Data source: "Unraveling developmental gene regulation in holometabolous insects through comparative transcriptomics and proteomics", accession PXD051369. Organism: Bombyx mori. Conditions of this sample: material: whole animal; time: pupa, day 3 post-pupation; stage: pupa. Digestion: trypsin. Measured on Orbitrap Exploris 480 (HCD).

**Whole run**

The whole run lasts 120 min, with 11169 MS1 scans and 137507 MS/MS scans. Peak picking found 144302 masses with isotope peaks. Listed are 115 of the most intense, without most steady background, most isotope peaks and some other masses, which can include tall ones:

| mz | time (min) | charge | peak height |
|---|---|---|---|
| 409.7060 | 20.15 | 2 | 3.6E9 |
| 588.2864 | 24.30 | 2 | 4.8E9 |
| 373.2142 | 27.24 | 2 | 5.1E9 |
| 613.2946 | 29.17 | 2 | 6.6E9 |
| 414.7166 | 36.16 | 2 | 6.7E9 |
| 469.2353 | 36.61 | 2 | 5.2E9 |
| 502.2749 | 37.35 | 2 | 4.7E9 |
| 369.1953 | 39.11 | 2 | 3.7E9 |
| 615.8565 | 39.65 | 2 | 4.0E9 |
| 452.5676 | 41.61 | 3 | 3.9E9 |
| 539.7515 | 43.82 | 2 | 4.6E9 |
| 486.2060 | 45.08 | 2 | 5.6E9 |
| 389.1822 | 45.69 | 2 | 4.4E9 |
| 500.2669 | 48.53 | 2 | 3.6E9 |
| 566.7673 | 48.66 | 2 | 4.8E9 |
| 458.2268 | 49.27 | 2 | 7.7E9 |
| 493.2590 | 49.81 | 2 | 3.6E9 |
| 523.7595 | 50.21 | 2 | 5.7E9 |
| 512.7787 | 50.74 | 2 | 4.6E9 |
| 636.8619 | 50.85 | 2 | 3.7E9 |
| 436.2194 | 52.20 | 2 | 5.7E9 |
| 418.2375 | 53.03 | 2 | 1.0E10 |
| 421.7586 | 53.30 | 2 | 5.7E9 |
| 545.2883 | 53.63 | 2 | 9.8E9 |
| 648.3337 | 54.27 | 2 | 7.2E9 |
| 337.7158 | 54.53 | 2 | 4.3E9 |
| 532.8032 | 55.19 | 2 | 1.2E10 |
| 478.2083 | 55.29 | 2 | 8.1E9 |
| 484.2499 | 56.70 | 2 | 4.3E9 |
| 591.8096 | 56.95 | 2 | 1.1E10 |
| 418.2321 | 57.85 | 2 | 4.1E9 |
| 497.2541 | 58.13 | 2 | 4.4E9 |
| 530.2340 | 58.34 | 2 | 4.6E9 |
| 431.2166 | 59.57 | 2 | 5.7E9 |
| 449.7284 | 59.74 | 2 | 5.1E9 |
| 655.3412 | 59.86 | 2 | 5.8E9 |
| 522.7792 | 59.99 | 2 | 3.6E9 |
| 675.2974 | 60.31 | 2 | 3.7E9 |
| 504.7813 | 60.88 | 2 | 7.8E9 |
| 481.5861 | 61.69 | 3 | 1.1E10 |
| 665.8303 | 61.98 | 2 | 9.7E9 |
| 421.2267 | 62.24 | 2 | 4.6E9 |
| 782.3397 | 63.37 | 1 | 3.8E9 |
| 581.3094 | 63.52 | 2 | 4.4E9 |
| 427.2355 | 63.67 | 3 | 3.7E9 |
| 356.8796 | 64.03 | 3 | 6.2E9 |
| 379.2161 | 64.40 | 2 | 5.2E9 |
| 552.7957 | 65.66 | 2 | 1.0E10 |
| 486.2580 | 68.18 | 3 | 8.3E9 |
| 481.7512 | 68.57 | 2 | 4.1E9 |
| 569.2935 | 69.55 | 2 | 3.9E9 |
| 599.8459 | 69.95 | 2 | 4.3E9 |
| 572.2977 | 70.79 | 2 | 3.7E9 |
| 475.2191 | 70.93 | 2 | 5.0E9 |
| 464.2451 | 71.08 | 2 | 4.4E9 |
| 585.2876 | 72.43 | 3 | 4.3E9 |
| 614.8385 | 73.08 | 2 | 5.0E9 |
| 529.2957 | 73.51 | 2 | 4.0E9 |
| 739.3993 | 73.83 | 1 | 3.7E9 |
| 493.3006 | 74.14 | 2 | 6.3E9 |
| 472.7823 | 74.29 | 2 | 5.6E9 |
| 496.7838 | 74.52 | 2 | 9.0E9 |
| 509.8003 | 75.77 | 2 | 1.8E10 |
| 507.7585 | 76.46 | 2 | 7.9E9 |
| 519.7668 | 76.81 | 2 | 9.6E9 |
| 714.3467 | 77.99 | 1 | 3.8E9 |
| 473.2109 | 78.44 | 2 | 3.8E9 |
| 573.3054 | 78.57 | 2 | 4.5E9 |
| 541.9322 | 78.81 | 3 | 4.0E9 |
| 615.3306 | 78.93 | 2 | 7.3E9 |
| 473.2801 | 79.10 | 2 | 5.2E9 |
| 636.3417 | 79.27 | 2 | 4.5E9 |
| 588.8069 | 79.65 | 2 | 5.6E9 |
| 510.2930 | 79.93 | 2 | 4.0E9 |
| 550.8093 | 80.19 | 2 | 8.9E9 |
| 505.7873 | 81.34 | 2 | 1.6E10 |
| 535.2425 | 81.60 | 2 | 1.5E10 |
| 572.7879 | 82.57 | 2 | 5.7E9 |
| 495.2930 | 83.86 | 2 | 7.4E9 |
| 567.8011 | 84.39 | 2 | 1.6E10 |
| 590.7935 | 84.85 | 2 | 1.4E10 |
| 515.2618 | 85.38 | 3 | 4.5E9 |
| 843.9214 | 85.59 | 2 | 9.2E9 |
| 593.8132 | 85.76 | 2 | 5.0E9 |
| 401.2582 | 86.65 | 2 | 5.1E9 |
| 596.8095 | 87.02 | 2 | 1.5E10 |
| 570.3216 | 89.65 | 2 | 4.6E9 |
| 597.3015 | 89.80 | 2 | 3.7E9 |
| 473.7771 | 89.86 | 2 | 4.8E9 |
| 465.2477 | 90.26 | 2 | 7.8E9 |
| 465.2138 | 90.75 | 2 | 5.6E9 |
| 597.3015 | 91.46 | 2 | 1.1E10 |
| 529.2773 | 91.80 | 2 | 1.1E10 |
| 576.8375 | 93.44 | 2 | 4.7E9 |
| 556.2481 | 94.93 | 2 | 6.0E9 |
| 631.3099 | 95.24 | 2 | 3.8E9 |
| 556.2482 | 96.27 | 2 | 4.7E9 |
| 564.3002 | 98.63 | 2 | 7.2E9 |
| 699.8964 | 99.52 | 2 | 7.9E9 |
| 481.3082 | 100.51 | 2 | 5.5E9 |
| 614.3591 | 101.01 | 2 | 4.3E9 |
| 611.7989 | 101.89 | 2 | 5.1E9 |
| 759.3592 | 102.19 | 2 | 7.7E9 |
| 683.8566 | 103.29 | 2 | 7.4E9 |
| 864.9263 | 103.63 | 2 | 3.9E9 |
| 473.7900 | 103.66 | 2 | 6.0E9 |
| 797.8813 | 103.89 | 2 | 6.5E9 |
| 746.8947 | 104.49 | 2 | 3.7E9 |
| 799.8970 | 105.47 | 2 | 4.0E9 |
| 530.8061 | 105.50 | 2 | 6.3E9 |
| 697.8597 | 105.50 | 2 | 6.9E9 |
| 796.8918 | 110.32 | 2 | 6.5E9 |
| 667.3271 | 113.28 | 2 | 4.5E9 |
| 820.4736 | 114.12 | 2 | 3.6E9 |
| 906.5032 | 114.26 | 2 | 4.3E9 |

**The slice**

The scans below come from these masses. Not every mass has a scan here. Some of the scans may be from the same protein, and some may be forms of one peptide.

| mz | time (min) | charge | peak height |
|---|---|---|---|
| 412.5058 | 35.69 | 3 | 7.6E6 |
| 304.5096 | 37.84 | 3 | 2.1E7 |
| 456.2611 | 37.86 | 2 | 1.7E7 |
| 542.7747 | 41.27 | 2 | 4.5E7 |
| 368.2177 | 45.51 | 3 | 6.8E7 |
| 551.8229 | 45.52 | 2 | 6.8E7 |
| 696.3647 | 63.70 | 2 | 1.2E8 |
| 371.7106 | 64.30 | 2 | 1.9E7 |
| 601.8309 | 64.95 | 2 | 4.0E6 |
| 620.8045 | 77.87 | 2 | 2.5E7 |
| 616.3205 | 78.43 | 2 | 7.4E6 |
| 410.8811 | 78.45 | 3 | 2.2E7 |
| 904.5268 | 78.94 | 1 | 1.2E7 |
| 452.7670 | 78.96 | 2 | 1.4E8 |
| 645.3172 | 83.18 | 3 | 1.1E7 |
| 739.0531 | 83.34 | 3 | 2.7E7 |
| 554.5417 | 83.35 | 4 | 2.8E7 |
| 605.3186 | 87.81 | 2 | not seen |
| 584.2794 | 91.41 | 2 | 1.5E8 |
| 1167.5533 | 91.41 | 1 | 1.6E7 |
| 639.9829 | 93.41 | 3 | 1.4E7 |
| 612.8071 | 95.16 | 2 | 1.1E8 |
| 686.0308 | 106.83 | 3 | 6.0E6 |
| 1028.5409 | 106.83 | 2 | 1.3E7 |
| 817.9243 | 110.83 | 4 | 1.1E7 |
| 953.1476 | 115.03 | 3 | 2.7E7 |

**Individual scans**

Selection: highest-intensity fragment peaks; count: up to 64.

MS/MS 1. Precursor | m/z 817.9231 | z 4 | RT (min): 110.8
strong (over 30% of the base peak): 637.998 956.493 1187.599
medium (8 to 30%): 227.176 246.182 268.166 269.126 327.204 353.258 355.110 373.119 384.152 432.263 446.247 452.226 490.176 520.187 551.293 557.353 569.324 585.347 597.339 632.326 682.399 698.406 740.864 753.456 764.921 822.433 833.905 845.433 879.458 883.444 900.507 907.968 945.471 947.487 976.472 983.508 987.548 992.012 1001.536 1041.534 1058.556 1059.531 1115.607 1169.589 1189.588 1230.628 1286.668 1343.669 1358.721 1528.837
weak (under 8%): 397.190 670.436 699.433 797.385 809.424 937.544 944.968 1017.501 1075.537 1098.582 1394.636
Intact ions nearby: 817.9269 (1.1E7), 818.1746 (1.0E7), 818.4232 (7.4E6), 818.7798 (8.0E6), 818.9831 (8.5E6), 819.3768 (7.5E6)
Fragment assignments:
| m/z | ion |
|---|---|
| 246.182 | y2 +VK |
| 432.263 | y3 +W |
| 569.324 | y4 +H |
| 682.399 | y5 +L |
| 900.507 | y7 +FA |
| 987.548 | y8 +S |
| 1115.607 | y9 +Q |
| 1230.628 | y10 +D |
| 1358.721 | y11 +K |
| 1528.837 | y13 +GL |
| 764.921 | y13^2 |
| 822.433 | y14^2 +N[Deamidated] |
| 879.458 | y15^2 +N |
| 907.968 | y16^2 +G |
| 956.493 | y17^2 +P |
| 637.998 | y17^3 |
| 992.012 | y18^2 +A |
| 268.166 | b3 +LGP |
| 585.347 | b6 +LGF |
| 1058.556 | b11 |
| 1187.599 | b12 +E |
| 1286.668 | b13 +V |
| 1098.582 | y9-17 |
| 947.487 | y17-18^2 |
| 983.508 | y18-17^2 |
| 1169.589 | b12-18 |
| 269.126 | int. PGN |
| 384.152 | int. PGNN[Deamidated] |
Proposed peptide: LGPLGFLSTGDEVAPGNN[Deamidated]GLKDQSFALHWVK (0.98)

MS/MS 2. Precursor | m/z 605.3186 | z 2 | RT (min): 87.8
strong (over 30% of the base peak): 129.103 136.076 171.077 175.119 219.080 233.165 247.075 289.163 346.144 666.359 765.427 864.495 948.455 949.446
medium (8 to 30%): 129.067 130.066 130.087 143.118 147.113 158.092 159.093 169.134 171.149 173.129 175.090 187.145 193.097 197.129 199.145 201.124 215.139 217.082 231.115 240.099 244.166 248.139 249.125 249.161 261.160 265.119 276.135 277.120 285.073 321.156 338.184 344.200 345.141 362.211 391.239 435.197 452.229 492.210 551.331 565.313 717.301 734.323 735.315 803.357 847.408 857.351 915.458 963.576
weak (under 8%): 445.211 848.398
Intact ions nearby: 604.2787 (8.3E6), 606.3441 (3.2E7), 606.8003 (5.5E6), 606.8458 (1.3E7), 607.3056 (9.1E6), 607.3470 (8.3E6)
Fragment assignments:
| m/z | ion |
|---|---|
| 175.119 | y1 +R |
| 338.184 | y2 +Y |
| 452.229 | y3 +N |
| 565.313 | y4 +L |
| 666.359 | y5 +T |
| 765.427 | y6 +V |
| 864.495 | y7 +V |
| 247.075 | b2 +DM |
| 346.144 | b3 +V |
| 445.211 | b4 +V |
| 158.092 | y1-17 |
| 321.156 | y2-17 |
| 435.197 | y3-17 |
| 219.080 | a2 |
| 171.149 | int. VV-28 |
| 173.129 | int. VT-28 |
| 187.145 | int. TL-28 |
| 197.129 | int. TL-18 |
| 199.145 | int. VV |
| 201.124 | int. VT |
| 215.139 | int. TL |
| 231.115 | int. MV |
| 136.076 | imm(Y) |
Proposed peptide: DMVVVTLNYR (0.99)

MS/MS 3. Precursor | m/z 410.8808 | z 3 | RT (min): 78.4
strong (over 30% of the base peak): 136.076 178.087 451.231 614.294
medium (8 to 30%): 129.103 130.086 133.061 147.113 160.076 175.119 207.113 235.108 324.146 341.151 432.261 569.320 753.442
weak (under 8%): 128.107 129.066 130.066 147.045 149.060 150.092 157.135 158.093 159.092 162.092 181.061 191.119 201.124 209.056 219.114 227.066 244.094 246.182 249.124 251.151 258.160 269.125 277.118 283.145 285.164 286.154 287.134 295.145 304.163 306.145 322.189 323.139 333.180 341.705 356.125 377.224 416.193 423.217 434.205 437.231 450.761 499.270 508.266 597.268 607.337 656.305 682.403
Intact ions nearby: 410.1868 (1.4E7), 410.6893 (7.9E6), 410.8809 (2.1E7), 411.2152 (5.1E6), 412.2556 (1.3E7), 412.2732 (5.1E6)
Compared with scan 1, this peptide measures about 2038.04 Da lighter. The peaks in common include that scan's y2, y3, y4 and y5.
Fragment assignments:
| m/z | ion |
|---|---|
| 147.113 | y1 +K |
| 246.182 | y2 +V |
| 432.261 | y3 +W |
| 569.320 | y4 +H |
| 285.164 | y4^2 |
| 682.403 | y5 +L |
| 341.705 | y5^2 |
| 753.442 | y6 +A |
| 377.224 | y6^2 |
| 450.761 | y7^2 +F |
| 244.094 | b2 +DQ |
| 129.103 | y1-18 |
| 130.086 | y1-17 |
| 227.066 | b2-17 |
| 159.092 | imm(W) |
Proposed peptide: DQSFALHWVK (0.99)

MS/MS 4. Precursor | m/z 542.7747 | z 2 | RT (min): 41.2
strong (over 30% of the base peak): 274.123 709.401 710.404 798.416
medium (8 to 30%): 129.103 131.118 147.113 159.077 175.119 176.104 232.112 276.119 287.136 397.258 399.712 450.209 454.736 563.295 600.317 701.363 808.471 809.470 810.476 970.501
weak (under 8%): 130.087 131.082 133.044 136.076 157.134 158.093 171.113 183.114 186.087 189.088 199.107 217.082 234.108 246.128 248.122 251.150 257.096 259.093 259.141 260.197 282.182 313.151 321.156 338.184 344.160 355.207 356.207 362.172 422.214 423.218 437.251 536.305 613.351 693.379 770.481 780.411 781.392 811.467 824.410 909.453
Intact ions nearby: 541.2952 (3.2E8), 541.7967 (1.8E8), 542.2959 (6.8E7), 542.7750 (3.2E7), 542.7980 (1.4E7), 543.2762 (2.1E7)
Fragment assignments:
| m/z | ion |
|---|---|
| 175.119 | y1 +R |
| 338.184 | y2 +Y |
| 437.251 | y3 +V |
| 600.317 | y4 +Y |
| 701.363 | y5 +T |
| 798.416 | y6 +P |
| 399.712 | y6^2 |
| 159.077 | b2 +TG |
| 287.136 | b3 +Q |
| 158.093 | y1-17 |
| 321.156 | y2-17 |
| 780.411 | y6-18 |
| 781.392 | y6-17 |
| 909.453 | y7-17 |
| 454.736 | y7-18^2 |
| 131.082 | a2 |
| 259.141 | a3 |
| 344.160 | int. PTY-18 |
| 362.172 | int. PTY |
| 136.076 | imm(Y) |
Proposed peptide: TGQPTYVYR (0.99)

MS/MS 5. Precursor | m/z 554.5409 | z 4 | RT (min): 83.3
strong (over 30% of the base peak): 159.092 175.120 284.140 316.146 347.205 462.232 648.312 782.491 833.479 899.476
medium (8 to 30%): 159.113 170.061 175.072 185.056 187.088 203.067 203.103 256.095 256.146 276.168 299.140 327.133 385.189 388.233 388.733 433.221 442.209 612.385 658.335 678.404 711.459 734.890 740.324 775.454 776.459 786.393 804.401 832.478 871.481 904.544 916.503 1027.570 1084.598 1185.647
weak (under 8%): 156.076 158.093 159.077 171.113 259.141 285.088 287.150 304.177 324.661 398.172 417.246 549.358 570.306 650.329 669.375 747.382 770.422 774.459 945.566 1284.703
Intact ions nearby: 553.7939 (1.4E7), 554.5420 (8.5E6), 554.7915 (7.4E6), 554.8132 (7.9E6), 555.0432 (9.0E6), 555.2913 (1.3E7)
Fragment assignments:
| m/z | ion |
|---|---|
| 175.120 | y1 +R |
| 276.168 | y2 +T |
| 347.205 | y3 +A |
| 462.232 | y4 +D |
| 648.312 | y5 +W |
| 324.661 | y5^2 |
| 747.382 | y6 +V |
| 804.401 | y7 +G |
| 304.177 | b2 +FR |
| 433.221 | b3 +E |
| 658.335 | b5 +PQ |
| 786.393 | b6 +Q |
| 899.476 | b7 +L |
| 1027.570 | b8 +K |
| 734.890 | b12^2 |
| 158.093 | y1-17 |
| 259.141 | y2-17 |
| 316.146 | y5-17^2 |
| 650.329 | y11-17^2 |
| 287.150 | b2-17 |
| 385.189 | b6-17^2 |
| 871.481 | a7 |
| 159.077 | int. TG |
| 256.146 | int. PW-28 |
| 284.140 | int. PW |
| 442.209 | int. PWTG |
| 159.092 | imm(W) |
Proposed peptide: FREPQQLKPWTGVWDATR (0.99)

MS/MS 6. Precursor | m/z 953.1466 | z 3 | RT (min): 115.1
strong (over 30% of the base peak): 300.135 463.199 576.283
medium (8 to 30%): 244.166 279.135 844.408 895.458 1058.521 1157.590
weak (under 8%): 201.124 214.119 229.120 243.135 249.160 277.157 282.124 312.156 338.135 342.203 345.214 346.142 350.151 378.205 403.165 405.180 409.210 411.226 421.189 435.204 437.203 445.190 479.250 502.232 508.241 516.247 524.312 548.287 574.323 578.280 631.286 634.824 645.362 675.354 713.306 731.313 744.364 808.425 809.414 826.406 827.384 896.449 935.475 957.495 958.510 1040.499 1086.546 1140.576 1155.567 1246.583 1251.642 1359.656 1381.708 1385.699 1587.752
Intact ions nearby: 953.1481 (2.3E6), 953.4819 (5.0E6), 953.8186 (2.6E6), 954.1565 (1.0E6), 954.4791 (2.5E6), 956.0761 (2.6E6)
Fragment assignments:
| m/z | ion |
|---|---|
| 244.166 | y2 +PK |
| 345.214 | y3 +T |
| 574.323 | y6 +ATG |
| 645.362 | y7 +A |
| 808.425 | y8 +Y |
| 895.458 | y9 +S |
| 1058.521 | y10 +Y |
| 1157.590 | y11 +V |
| 1385.699 | y13 +DL |
| 201.124 | b2 +IS |
| 844.408 | b8 |
| 957.495 | b9 +I |
| 1086.546 | b10 +E |
| 1246.583 | b11 +C[Carbamidomethyl] |
| 1359.656 | b12 +L |
| 1587.752 | b14 +ID |
| 1040.499 | y10-18 |
| 1140.576 | y11-17 |
| 713.306 | b7-18 |
| 826.406 | b8-18 |
| 827.384 | b8-17 |
| 342.203 | int. LID |
| 403.165 | int. IEC[Carbamidomethyl] |
Proposed peptide: ISAEDTNIIEC[Carbamidomethyl]LIDLVYSYAATGTPK (0.99)

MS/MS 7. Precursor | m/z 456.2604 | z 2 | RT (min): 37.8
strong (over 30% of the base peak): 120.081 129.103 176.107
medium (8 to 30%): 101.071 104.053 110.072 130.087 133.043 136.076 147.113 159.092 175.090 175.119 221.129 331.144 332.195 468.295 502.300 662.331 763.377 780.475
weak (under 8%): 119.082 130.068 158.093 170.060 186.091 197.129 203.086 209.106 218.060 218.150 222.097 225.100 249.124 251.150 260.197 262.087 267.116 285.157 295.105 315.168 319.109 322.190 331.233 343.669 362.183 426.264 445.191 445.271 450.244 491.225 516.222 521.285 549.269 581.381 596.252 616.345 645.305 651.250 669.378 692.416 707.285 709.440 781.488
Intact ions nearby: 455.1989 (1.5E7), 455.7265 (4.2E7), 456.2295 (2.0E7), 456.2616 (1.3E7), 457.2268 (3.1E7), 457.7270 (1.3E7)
Fragment assignments:
| m/z | ion |
|---|---|
| 147.113 | y1 +K |
| 260.197 | y2 +L |
| 331.233 | y3 +A |
| 468.295 | y4 +H |
| 581.381 | y5 +I |
| 709.440 | y6 +Q |
| 780.475 | y7 +A |
| 203.086 | b2 +MA |
| 331.144 | b3 +Q |
| 129.103 | y1-18 |
| 130.087 | y1-17 |
| 692.416 | y6-17 |
| 175.090 | a2 |
| 322.190 | int. IHA |
| 450.244 | int. AQIH |
| 101.071 | imm(Q) |
| 104.053 | imm(M) |
| 110.072 | imm(H) |
Proposed peptide: MAQIHALK (0.99)

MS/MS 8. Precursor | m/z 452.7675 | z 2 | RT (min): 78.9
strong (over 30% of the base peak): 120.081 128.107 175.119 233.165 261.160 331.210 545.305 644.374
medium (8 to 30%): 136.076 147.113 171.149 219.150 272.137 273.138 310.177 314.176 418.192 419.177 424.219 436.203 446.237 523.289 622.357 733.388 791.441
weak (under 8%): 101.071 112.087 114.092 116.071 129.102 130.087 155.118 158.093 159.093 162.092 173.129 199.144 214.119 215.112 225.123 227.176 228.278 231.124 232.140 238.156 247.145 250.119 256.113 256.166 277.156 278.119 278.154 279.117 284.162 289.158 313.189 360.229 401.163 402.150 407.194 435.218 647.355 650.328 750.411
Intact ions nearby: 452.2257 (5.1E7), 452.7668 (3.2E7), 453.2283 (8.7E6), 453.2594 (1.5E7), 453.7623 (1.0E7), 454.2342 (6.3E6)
Fragment assignments:
| m/z | ion |
|---|---|
| 175.119 | y1 +R |
| 232.140 | y2 +G |
| 331.210 | y3 +V |
| 446.237 | y4 +D |
| 545.305 | y5 +V |
| 644.374 | y6 +V |
| 791.441 | y7 +F |
| 261.160 | b2 +LF |
| 360.229 | b3 +V |
| 158.093 | y1-17 |
| 215.112 | y2-17 |
| 314.176 | y6-17^2 |
| 233.165 | a2 |
| 171.149 | int. VV-28 |
| 199.144 | int. VV |
| 219.150 | int. FV-28 |
| 247.145 | int. FV |
| 112.087 | imm(R-17) |
| 120.081 | imm(F) |
Proposed peptide: LFVVDVGR (0.99)

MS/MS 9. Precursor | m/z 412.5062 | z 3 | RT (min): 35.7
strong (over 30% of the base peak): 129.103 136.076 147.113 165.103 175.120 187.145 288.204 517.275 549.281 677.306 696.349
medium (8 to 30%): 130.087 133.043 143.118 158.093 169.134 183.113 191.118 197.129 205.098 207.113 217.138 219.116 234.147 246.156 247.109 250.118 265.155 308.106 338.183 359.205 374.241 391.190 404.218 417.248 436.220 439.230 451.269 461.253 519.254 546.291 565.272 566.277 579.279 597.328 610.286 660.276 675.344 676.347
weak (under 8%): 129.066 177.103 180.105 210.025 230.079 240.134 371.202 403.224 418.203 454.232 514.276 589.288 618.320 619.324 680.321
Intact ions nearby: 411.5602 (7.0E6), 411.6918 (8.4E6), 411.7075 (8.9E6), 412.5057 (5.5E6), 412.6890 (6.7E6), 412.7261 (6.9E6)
Fragment assignments: none made
Proposed peptide: no peptide assigned

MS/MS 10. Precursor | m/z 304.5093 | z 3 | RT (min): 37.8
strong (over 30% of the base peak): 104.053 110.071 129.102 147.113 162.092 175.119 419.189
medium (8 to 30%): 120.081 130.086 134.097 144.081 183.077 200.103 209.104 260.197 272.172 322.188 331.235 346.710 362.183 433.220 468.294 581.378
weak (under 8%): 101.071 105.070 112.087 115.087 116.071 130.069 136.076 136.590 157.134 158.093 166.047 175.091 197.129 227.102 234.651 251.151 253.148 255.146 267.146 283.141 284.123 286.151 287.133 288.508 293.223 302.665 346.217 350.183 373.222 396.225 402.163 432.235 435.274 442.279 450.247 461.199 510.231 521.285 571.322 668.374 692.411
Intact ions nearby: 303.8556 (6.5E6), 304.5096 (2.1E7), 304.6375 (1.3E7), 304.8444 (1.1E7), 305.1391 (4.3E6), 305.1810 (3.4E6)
The same neutral mass as scan 7, in a different charge state and at about the same time. The peaks in common include that scan's y1, y2, y3, y4 and y5.
Fragment assignments:
| m/z | ion |
|---|---|
| 147.113 | y1 +K |
| 260.197 | y2 +L |
| 331.235 | y3 +A |
| 468.294 | y4 +H |
| 234.651 | y4^2 |
| 581.378 | y5 +I |
| 129.102 | y1-18 |
| 130.086 | y1-17 |
| 692.411 | y6-17 |
| 346.710 | y6-17^2 |
| 175.091 | a2 |
| 322.188 | int. IHA |
| 435.274 | int. IHAL |
| 450.247 | int. AQIH |
| 101.071 | imm(Q) |
| 104.053 | imm(M) |
| 110.071 | imm(H) |
Proposed peptide: MAQIHALK (0.99)

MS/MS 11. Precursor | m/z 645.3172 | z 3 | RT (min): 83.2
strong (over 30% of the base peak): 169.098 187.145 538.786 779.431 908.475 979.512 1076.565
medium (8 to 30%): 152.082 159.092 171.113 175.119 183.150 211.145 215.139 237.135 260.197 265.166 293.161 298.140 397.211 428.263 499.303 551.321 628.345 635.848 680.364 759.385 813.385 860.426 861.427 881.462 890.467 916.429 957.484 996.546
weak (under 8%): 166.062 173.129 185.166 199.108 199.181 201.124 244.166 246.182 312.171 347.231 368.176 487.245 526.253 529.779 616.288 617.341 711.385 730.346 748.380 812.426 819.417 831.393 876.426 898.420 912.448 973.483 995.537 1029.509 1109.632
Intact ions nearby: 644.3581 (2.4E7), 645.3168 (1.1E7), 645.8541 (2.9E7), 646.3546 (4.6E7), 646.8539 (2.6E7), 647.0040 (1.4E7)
Fragment assignments:
| m/z | ion |
|---|---|
| 175.119 | y1 +R |
| 428.263 | y4 +PGV |
| 499.303 | y5 +A |
| 628.345 | y6 +E |
| 876.426 | y8 +TM[Oxidation] |
| 973.483 | y9 +P |
| 487.245 | y9^2 |
| 237.135 | b2 +VH |
| 368.176 | b3 +M |
| 616.288 | b5 +FT |
| 860.426 | b7 +PF |
| 711.385 | y7-64 |
| 812.426 | y8-64 |
Proposed peptide: VHMFTPFTPTM[Oxidation]EAPGVR (0.90)

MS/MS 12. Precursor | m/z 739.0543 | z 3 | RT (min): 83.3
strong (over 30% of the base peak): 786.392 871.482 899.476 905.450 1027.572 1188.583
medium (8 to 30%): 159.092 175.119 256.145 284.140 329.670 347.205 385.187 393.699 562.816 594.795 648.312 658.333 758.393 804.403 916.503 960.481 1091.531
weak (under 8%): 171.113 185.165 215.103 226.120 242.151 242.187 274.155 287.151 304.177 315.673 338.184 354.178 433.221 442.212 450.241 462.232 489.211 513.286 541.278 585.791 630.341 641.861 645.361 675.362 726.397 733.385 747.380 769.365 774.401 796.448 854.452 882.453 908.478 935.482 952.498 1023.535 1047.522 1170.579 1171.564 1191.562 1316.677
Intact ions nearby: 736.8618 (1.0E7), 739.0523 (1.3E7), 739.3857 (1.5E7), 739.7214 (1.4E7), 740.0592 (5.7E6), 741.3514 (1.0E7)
Same neutral mass as scan 5, at another charge and at about the same time. The peaks in common include scan 5's b7, b8, y1, y3, y4, y5, y6 and y7.
Fragment assignments:
| m/z | ion |
|---|---|
| 175.119 | y1 +R |
| 347.205 | y3 +AT |
| 462.232 | y4 +D |
| 648.312 | y5 +W |
| 747.380 | y6 +V |
| 804.403 | y7 +G |
| 905.450 | y8 +T |
| 1091.531 | y9 +W |
| 1188.583 | y10 +P |
| 594.795 | y10^2 |
| 1316.677 | y11 +K |
| 304.177 | b2 +FR |
| 433.221 | b3 +E |
| 658.333 | b5 +PQ |
| 329.670 | b5^2 |
| 786.392 | b6 +Q |
| 393.699 | b6^2 |
| 899.476 | b7 +L |
| 450.241 | b7^2 |
| 1027.572 | b8 +K |
| 562.816 | b9^2 +P |
| 1170.579 | y10-18 |
| 1171.564 | y10-17 |
| 585.791 | y10-18^2 |
| 287.151 | b2-17 |
| 769.365 | b6-17 |
| 385.187 | b6-17^2 |
| 882.453 | b7-17 |
| 630.341 | a5 |
| 758.393 | a6 |
| 871.482 | a7 |
| 733.385 | prec-17^3 |
| 226.120 | int. PQ |
| 242.151 | int. QL |
| 242.187 | int. LK |
| 256.145 | int. PW-28 |
| 284.140 | int. PW |
| 354.178 | int. PQQ |
| 442.212 | int. PWTG |
| 513.286 | int. KPWT |
| 541.278 | int. PWTGV |
| 159.092 | imm(W) |
Proposed peptide: FREPQQLKPWTGVWDATR (0.99)

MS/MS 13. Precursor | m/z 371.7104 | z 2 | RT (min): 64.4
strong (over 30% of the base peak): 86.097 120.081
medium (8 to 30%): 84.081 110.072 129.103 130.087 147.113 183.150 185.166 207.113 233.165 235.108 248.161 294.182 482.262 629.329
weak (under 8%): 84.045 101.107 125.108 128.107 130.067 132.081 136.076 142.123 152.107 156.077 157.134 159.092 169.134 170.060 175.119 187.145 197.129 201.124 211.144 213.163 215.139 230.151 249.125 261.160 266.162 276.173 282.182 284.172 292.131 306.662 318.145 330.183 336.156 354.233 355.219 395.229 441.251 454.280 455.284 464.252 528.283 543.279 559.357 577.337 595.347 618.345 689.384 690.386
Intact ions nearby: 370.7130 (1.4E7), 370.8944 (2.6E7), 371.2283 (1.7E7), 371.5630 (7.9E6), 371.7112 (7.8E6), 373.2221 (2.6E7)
Fragment assignments: none made
Proposed peptide: no reliable match

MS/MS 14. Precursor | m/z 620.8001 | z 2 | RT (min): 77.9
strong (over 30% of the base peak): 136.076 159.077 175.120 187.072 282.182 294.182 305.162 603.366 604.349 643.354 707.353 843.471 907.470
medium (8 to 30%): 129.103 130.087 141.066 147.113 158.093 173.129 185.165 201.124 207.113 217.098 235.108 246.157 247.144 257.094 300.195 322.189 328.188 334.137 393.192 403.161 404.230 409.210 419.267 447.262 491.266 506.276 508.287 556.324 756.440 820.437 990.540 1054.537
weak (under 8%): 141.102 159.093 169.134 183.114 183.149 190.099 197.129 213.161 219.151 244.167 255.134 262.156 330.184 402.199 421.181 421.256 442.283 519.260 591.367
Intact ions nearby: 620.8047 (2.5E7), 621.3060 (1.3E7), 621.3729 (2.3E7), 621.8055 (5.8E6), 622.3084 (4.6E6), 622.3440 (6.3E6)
Fragment assignments:
| m/z | ion |
|---|---|
| 175.120 | y1 +R |
| 246.157 | y2 +A |
| 393.192 | y3 +M[Oxidation] |
| 506.276 | y4 +L |
| 707.353 | y6 +SN |
| 820.437 | y7 +L |
| 907.470 | y8 +S |
| 1054.537 | y9 +F |
| 187.072 | b2 +GE |
| 334.137 | b3 +F |
| 158.093 | y1-17 |
| 556.324 | y5-64 |
| 643.354 | y6-64 |
| 756.440 | y7-64 |
| 843.471 | y8-64 |
| 990.540 | y9-64 |
| 519.260 | y9-17^2 |
| 403.161 | b4-18 |
| 159.077 | a2 |
| 402.199 | int. SLSN |
Proposed peptide: GEFSLSNLM[Oxidation]AR (0.90)

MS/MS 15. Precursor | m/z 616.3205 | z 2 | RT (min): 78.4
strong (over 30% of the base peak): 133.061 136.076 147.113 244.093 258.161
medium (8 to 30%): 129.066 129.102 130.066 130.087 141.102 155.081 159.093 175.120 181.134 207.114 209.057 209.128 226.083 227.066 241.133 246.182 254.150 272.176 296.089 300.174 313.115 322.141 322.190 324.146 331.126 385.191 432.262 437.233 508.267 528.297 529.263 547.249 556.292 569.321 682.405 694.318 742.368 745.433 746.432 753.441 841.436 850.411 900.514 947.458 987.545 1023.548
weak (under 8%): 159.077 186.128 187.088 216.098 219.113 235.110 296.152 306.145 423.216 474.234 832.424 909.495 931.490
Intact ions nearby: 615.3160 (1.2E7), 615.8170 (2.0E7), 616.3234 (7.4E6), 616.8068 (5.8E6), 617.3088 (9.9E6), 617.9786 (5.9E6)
Fragment assignments:
| m/z | ion |
|---|---|
| 147.113 | y1 +K |
| 246.182 | y2 +V |
| 432.262 | y3 +W |
| 569.321 | y4 +H |
| 682.405 | y5 +L |
| 753.441 | y6 +A |
| 900.514 | y7 +F |
| 987.545 | y8 +S |
| 244.093 | b2 +DQ |
| 331.126 | b3 +S |
| 129.102 | y1-18 |
| 130.087 | y1-17 |
| 226.083 | b2-18 |
| 227.066 | b2-17 |
| 313.115 | b3-18 |
| 216.098 | a2 |
| 306.145 | int. SFA |
| 322.190 | int. ALH |
| 423.216 | int. HWV |
| 437.233 | int. LHW |
| 508.267 | int. ALHW |
| 159.093 | imm(W) |
Proposed peptide: DQSFALHWVK at M+1 (0.99)

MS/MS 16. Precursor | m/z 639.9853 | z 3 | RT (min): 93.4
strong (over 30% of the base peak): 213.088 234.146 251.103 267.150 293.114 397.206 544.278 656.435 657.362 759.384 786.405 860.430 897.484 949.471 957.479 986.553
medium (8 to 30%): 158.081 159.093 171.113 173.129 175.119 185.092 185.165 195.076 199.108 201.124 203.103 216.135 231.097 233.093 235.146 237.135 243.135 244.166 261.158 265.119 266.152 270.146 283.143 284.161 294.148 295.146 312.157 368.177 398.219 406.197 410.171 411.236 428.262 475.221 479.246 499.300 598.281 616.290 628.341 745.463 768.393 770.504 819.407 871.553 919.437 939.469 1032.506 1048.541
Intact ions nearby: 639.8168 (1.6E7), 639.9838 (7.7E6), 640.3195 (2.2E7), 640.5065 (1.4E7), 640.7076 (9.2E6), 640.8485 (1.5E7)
Relative to scan 11, the neutral mass is about 16.00 Da lighter. Recurring here: that scan's b2, b3, b5, y1, y4, y5 and y6. Moved by the same mass, divided by the ion's charge: scan 11's y8 to 860.430, y9 to 957.479, y9^2 to 479.246.
Fragment assignments:
| m/z | ion |
|---|---|
| 175.119 | y1 +R |
| 428.262 | y4 +PGV |
| 499.300 | y5 +A |
| 628.341 | y6 +E |
| 759.384 | y7 +M |
| 860.430 | y8 +T |
| 957.479 | y9 +P |
| 479.246 | y9^2 |
| 237.135 | b2 +VH |
| 368.177 | b3 +M |
| 616.290 | b5 +FT |
| 411.236 | y4-17 |
| 939.469 | y9-18 |
| 598.281 | b5-18 |
Proposed peptide: VHMFTPFTPTMEAPGVR (0.99)
Apparently also in the isolation window: ETVYELFYSK/2 at m/z 639.82, with b2 231.097, y2 234.146, y3 397.206, y4 544.278, y5 657.362, y6 786.405, y7 949.471, y8 1048.541

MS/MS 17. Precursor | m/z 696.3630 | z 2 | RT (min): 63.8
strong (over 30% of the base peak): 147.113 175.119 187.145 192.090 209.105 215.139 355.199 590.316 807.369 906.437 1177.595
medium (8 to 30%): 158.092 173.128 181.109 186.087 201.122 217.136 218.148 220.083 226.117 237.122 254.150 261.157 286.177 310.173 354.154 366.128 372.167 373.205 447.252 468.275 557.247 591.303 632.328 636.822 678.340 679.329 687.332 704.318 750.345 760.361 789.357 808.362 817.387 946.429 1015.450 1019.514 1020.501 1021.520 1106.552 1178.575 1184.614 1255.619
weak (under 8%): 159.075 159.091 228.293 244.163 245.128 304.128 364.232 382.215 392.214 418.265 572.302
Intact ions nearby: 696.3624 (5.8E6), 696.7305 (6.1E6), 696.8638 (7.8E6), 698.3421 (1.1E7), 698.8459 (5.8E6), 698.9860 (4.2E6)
Fragment assignments:
| m/z | ion |
|---|---|
| 147.113 | y1 +K |
| 392.214 | y4 +GTS |
| 590.316 | y6 +PT |
| 750.345 | y7 +C[Carbamidomethyl] |
| 807.369 | y8 +G |
| 906.437 | y9 +V |
| 1019.514 | y10 +I |
| 1106.552 | y11 +S |
| 1177.595 | y12 +A |
| 215.139 | b2 +TL |
| 286.177 | b3 +A |
| 373.205 | b4 +S |
| 572.302 | y6-18 |
| 789.357 | y8-18 |
| 355.199 | b4-18 |
| 187.145 | a2 |
| 159.075 | int. AS |
| 173.128 | int. SI-28 |
| 201.122 | int. SI |
Proposed peptide: TLASIVGC[Carbamidomethyl]PTGTSK (0.99)

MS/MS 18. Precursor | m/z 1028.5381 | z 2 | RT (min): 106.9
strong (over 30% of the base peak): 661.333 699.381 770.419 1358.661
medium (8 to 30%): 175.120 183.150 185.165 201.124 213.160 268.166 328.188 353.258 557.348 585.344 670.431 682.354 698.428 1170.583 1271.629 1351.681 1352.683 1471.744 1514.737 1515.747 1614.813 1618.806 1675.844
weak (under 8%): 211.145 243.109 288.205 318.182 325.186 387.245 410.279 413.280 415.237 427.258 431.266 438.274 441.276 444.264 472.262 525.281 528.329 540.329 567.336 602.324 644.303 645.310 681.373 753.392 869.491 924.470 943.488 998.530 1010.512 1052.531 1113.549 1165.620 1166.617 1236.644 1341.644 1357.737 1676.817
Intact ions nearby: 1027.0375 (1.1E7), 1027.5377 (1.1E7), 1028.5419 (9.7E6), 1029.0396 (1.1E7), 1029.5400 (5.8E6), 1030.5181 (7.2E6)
Fragment assignments:
| m/z | ion |
|---|---|
| 431.266 | y4 |
| 602.324 | y6 +GN |
| 699.381 | y7 +P |
| 770.419 | y8 +A |
| 869.491 | y9 +V |
| 998.530 | y10 +E |
| 1113.549 | y11 +D |
| 1170.583 | y12 +G |
| 1271.629 | y13 +T |
| 1358.661 | y14 +S |
| 1471.744 | y15 +L |
| 1618.806 | y16 +F |
| 1675.844 | y17 +G |
| 943.488 | y19^2 +PL |
| 268.166 | b3 +LGP |
| 438.274 | b5 +LG |
| 585.344 | b6 +F |
| 698.428 | b7 +L |
| 682.354 | y7-17 |
| 753.392 | y8-17 |
| 1341.644 | y14-17 |
| 567.336 | b6-18 |
| 410.279 | a5 |
| 557.348 | a6 |
| 670.431 | a7 |
| 183.150 | int. PL-28 |
| 201.124 | int. LS |
| 211.145 | int. PL |
| 318.182 | int. LGF |
| 325.186 | int. GPLG |
| 415.237 | int. PLGF |
Proposed peptide: LGPLGFLSTGDEVAPGNNGLK (0.99)

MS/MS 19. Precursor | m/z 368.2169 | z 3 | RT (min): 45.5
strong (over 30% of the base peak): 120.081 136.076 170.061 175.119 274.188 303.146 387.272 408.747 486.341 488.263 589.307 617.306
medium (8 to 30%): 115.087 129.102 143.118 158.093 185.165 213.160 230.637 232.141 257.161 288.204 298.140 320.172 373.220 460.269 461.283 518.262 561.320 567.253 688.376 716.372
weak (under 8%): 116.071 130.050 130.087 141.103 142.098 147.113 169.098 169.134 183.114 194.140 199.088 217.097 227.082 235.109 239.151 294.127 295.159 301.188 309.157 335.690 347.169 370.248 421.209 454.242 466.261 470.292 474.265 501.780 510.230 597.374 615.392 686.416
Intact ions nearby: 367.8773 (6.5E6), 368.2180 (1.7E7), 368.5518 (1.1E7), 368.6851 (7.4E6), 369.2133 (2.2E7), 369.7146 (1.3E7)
Fragment assignments:
| m/z | ion |
|---|---|
| 175.119 | y1 +R |
| 274.188 | y2 +V |
| 387.272 | y3 +I |
| 194.140 | y3^2 |
| 486.341 | y4 +V |
| 686.416 | y6 +AE |
| 470.292 | y8^2 +RP |
| 320.172 | b2 +YR |
| 488.263 | b4 +PA |
| 617.306 | b5 +E |
| 309.157 | b5^2 |
| 716.372 | b6 +V |
| 158.093 | y1-17 |
| 257.161 | y2-17 |
| 370.248 | y3-17 |
| 597.374 | y5-18 |
| 461.283 | y8-18^2 |
| 303.146 | b2-17 |
| 460.269 | a4 |
| 589.307 | a5 |
| 688.376 | a6 |
| 141.103 | int. PA-28 |
| 169.098 | int. PA |
| 185.165 | int. VI-28 |
| 213.160 | int. VI |
| 298.140 | int. PAE |
| 454.242 | int. RPAE |
| 136.076 | imm(Y) |
Proposed peptide: YRPAEVIVR (0.99)

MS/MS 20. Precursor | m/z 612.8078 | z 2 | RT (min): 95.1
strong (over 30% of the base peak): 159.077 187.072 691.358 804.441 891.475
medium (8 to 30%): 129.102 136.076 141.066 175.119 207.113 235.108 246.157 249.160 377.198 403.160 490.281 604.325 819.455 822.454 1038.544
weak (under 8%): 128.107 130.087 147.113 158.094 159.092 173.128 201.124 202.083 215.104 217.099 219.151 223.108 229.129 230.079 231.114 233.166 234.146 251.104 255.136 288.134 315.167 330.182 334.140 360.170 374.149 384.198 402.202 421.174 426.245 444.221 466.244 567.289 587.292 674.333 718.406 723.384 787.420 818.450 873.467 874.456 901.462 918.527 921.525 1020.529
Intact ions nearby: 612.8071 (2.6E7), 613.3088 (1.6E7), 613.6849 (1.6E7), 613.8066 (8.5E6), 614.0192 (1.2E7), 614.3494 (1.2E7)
Relative to scan 14, this peptide measures about 15.98 Da lighter. Shared peaks include scan 14's b2, b3, y1 and y2. Shifted by that mass: that scan's y3 to 377.198, y4 to 490.281, y6 to 691.358, y7 to 804.441, y8 to 891.475.
Fragment assignments:
| m/z | ion |
|---|---|
| 175.119 | y1 +R |
| 246.157 | y2 +A |
| 377.198 | y3 +M |
| 490.281 | y4 +L |
| 604.325 | y5 +N |
| 691.358 | y6 +S |
| 804.441 | y7 +L |
| 891.475 | y8 +S |
| 1038.544 | y9 +F |
| 187.072 | b2 +GE |
| 334.140 | b3 +F |
| 421.174 | b4 +S |
| 158.094 | y1-17 |
| 229.129 | y2-17 |
| 360.170 | y3-17 |
| 674.333 | y6-17 |
| 787.420 | y7-17 |
| 873.467 | y8-18 |
| 874.456 | y8-17 |
| 1020.529 | y9-18 |
| 403.160 | b4-18 |
| 159.077 | a2 |
| 173.128 | int. SL-28 |
| 201.124 | int. SL |
| 202.083 | int. SN |
| 207.113 | int. FS-28 |
| 217.099 | int. FS-18 |
| 235.108 | int. FS |
| 315.167 | int. LSN |
| 402.202 | int. SLSN |
Proposed peptide: GEFSLSNLMAR (0.99)

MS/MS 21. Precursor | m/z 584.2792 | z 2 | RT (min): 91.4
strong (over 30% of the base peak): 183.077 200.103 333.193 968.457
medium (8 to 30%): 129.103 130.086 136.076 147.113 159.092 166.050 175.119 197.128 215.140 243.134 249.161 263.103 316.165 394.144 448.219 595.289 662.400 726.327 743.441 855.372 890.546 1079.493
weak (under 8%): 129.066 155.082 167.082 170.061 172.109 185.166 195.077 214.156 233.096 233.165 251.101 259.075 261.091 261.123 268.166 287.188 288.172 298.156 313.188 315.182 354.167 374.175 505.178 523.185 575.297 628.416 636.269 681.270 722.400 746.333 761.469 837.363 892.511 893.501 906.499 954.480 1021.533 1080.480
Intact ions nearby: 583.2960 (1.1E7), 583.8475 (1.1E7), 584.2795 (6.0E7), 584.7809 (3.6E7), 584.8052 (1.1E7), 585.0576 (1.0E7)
Fragment assignments:
| m/z | ion |
|---|---|
| 147.113 | y1 +K |
| 333.193 | y2 +W |
| 448.219 | y3 +D |
| 595.289 | y4 +F |
| 726.327 | y5 +M |
| 855.372 | y6 +E |
| 968.457 | y7 +I |
| 200.103 | b2 +AQ |
| 313.188 | b3 +I |
| 129.103 | y1-18 |
| 130.086 | y1-17 |
| 315.182 | y2-18 |
| 316.165 | y2-17 |
| 837.363 | y6-18 |
| 1079.493 | y8-17 |
| 183.077 | b2-17 |
| 172.109 | a2 |
| 215.140 | int. IE-28 |
| 233.096 | int. EM-28 |
| 243.134 | int. IE |
| 261.091 | int. EM |
| 263.103 | int. FD |
| 374.175 | int. IEM |
| 394.144 | int. MFD |
| 523.185 | int. EMFD |
| 159.092 | imm(W) |
Proposed peptide: AQIEMFDWK (0.99)

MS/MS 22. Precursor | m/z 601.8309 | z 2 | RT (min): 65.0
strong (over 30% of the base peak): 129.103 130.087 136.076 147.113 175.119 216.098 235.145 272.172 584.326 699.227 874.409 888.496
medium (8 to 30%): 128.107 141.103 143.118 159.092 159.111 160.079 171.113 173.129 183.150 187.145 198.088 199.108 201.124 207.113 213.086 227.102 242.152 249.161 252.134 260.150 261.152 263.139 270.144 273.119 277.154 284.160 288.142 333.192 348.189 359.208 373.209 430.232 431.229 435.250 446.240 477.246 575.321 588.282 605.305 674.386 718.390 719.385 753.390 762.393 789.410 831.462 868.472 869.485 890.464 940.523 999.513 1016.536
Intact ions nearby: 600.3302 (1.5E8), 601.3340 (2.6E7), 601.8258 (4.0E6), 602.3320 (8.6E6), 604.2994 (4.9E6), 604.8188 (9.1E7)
Fragment assignments:
| m/z | ion |
|---|---|
| 147.113 | y1 +K |
| 333.192 | y2 +W |
| 477.246 | y4 +GS |
| 605.305 | y5 +Q |
| 718.390 | y6 +I |
| 888.496 | y8 +GL |
| 129.103 | y1-18 |
| 130.087 | y1-17 |
| 588.282 | y5-17 |
| 159.111 | a2 |
| 273.119 | int. SQG |
| 159.092 | imm(W) |
Proposed peptide: VSQGLIQGSWK (0.99)

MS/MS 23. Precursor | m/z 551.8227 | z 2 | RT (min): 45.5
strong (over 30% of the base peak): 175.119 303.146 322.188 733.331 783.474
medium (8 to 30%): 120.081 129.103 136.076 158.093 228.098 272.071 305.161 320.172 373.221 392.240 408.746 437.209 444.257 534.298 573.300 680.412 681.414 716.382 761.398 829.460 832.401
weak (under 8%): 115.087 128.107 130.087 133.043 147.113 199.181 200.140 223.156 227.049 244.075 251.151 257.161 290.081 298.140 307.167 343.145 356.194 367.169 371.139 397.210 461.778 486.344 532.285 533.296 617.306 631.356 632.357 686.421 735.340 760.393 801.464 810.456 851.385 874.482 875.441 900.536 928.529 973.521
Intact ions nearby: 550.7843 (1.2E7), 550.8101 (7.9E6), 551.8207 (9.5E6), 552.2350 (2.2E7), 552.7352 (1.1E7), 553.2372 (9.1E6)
Same neutral mass as scan 19, in a different charge state and at about the same time. Recurring here: that scan's b2, b5, y1, y4 and y6.
Fragment assignments:
| m/z | ion |
|---|---|
| 175.119 | y1 +R |
| 486.344 | y4 +VIV |
| 686.421 | y6 +AE |
| 783.474 | y7 +P |
| 392.240 | y7^2 |
| 320.172 | b2 +YR |
| 617.306 | b5 +PAE |
| 829.460 | b7 +VI |
| 928.529 | b8 +V |
| 158.093 | y1-17 |
| 257.161 | y2-17 |
| 461.778 | y8-17^2 |
| 303.146 | b2-17 |
| 801.464 | a7 |
| 900.536 | a8 |
| 298.140 | int. PAE |
| 397.210 | int. PAEV |
| 136.076 | imm(Y) |
Proposed peptide: YRPAEVIVR (0.99)

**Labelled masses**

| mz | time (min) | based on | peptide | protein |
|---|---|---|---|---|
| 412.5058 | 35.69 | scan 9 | not assigned | - |
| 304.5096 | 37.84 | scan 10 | MAQIHALK | Bmcce-7 |
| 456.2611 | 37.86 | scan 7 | MAQIHALK | Bmcce-7 |
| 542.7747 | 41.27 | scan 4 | TGQPTYVYR | Bmcce-7 |
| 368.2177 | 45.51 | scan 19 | YRPAEVIVR | Bmcce-7 |
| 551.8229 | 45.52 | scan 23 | YRPAEVIVR | Bmcce-7 |
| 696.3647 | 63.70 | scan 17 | TLASIVGC[Carbamidomethyl]PTGTSK | Bmcce-7 |
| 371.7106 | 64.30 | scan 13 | not assigned | - |
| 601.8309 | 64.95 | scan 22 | VSQGLIQGSWK | Bmcce-7 |
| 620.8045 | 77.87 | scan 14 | GEFSLSNLM[Oxidation]AR | Bmcce-7 |
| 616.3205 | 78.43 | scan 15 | DQSFALHWVK at M+1 | Bmcce-7 |
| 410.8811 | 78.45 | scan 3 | DQSFALHWVK | Bmcce-7 |
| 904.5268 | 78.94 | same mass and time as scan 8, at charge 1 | LFVVDVGR | Bmcce-7 |
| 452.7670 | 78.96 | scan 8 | LFVVDVGR | Bmcce-7 |
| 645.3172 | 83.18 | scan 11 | VHMFTPFTPTM[Oxidation]EAPGVR | Bmcce-7 |
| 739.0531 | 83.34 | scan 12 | FREPQQLKPWTGVWDATR | Bmcce-7 |
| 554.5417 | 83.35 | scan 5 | FREPQQLKPWTGVWDATR | Bmcce-7 |
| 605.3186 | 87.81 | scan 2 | DMVVVTLNYR | Bmcce-7 |
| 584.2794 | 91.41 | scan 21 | AQIEMFDWK | Bmcce-7 |
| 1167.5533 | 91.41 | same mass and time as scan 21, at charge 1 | AQIEMFDWK | Bmcce-7 |
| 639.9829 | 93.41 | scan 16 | VHMFTPFTPTMEAPGVR | Bmcce-7 |
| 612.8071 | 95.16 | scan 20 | GEFSLSNLMAR | Bmcce-7 |
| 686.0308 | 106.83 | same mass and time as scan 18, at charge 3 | LGPLGFLSTGDEVAPGNNGLK | Bmcce-7 |
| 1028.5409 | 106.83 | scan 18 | LGPLGFLSTGDEVAPGNNGLK | Bmcce-7 |
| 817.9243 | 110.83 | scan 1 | LGPLGFLSTGDEVAPGNN[Deamidated]GLKDQSFALHWVK | Bmcce-7 |
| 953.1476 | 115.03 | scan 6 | ISAEDTNIIEC[Carbamidomethyl]LIDLVYSYAATGTPK | Bmcce-7 |

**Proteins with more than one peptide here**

- Scans 1, 2, 3, 4, 5, 6, 7, 8, 10, 11, 12, 14, 15, 16, 17, 18, 19, 20, 21, 22 and 23: 15 peptides of Carboxylic ester hydrolase (Bmcce-7, E1CGA6). These scans cover residues 26-36, 62-79, 144-184, 248-261, 269-303, 407-431, 436-446 and 471-496 of its 558 residues.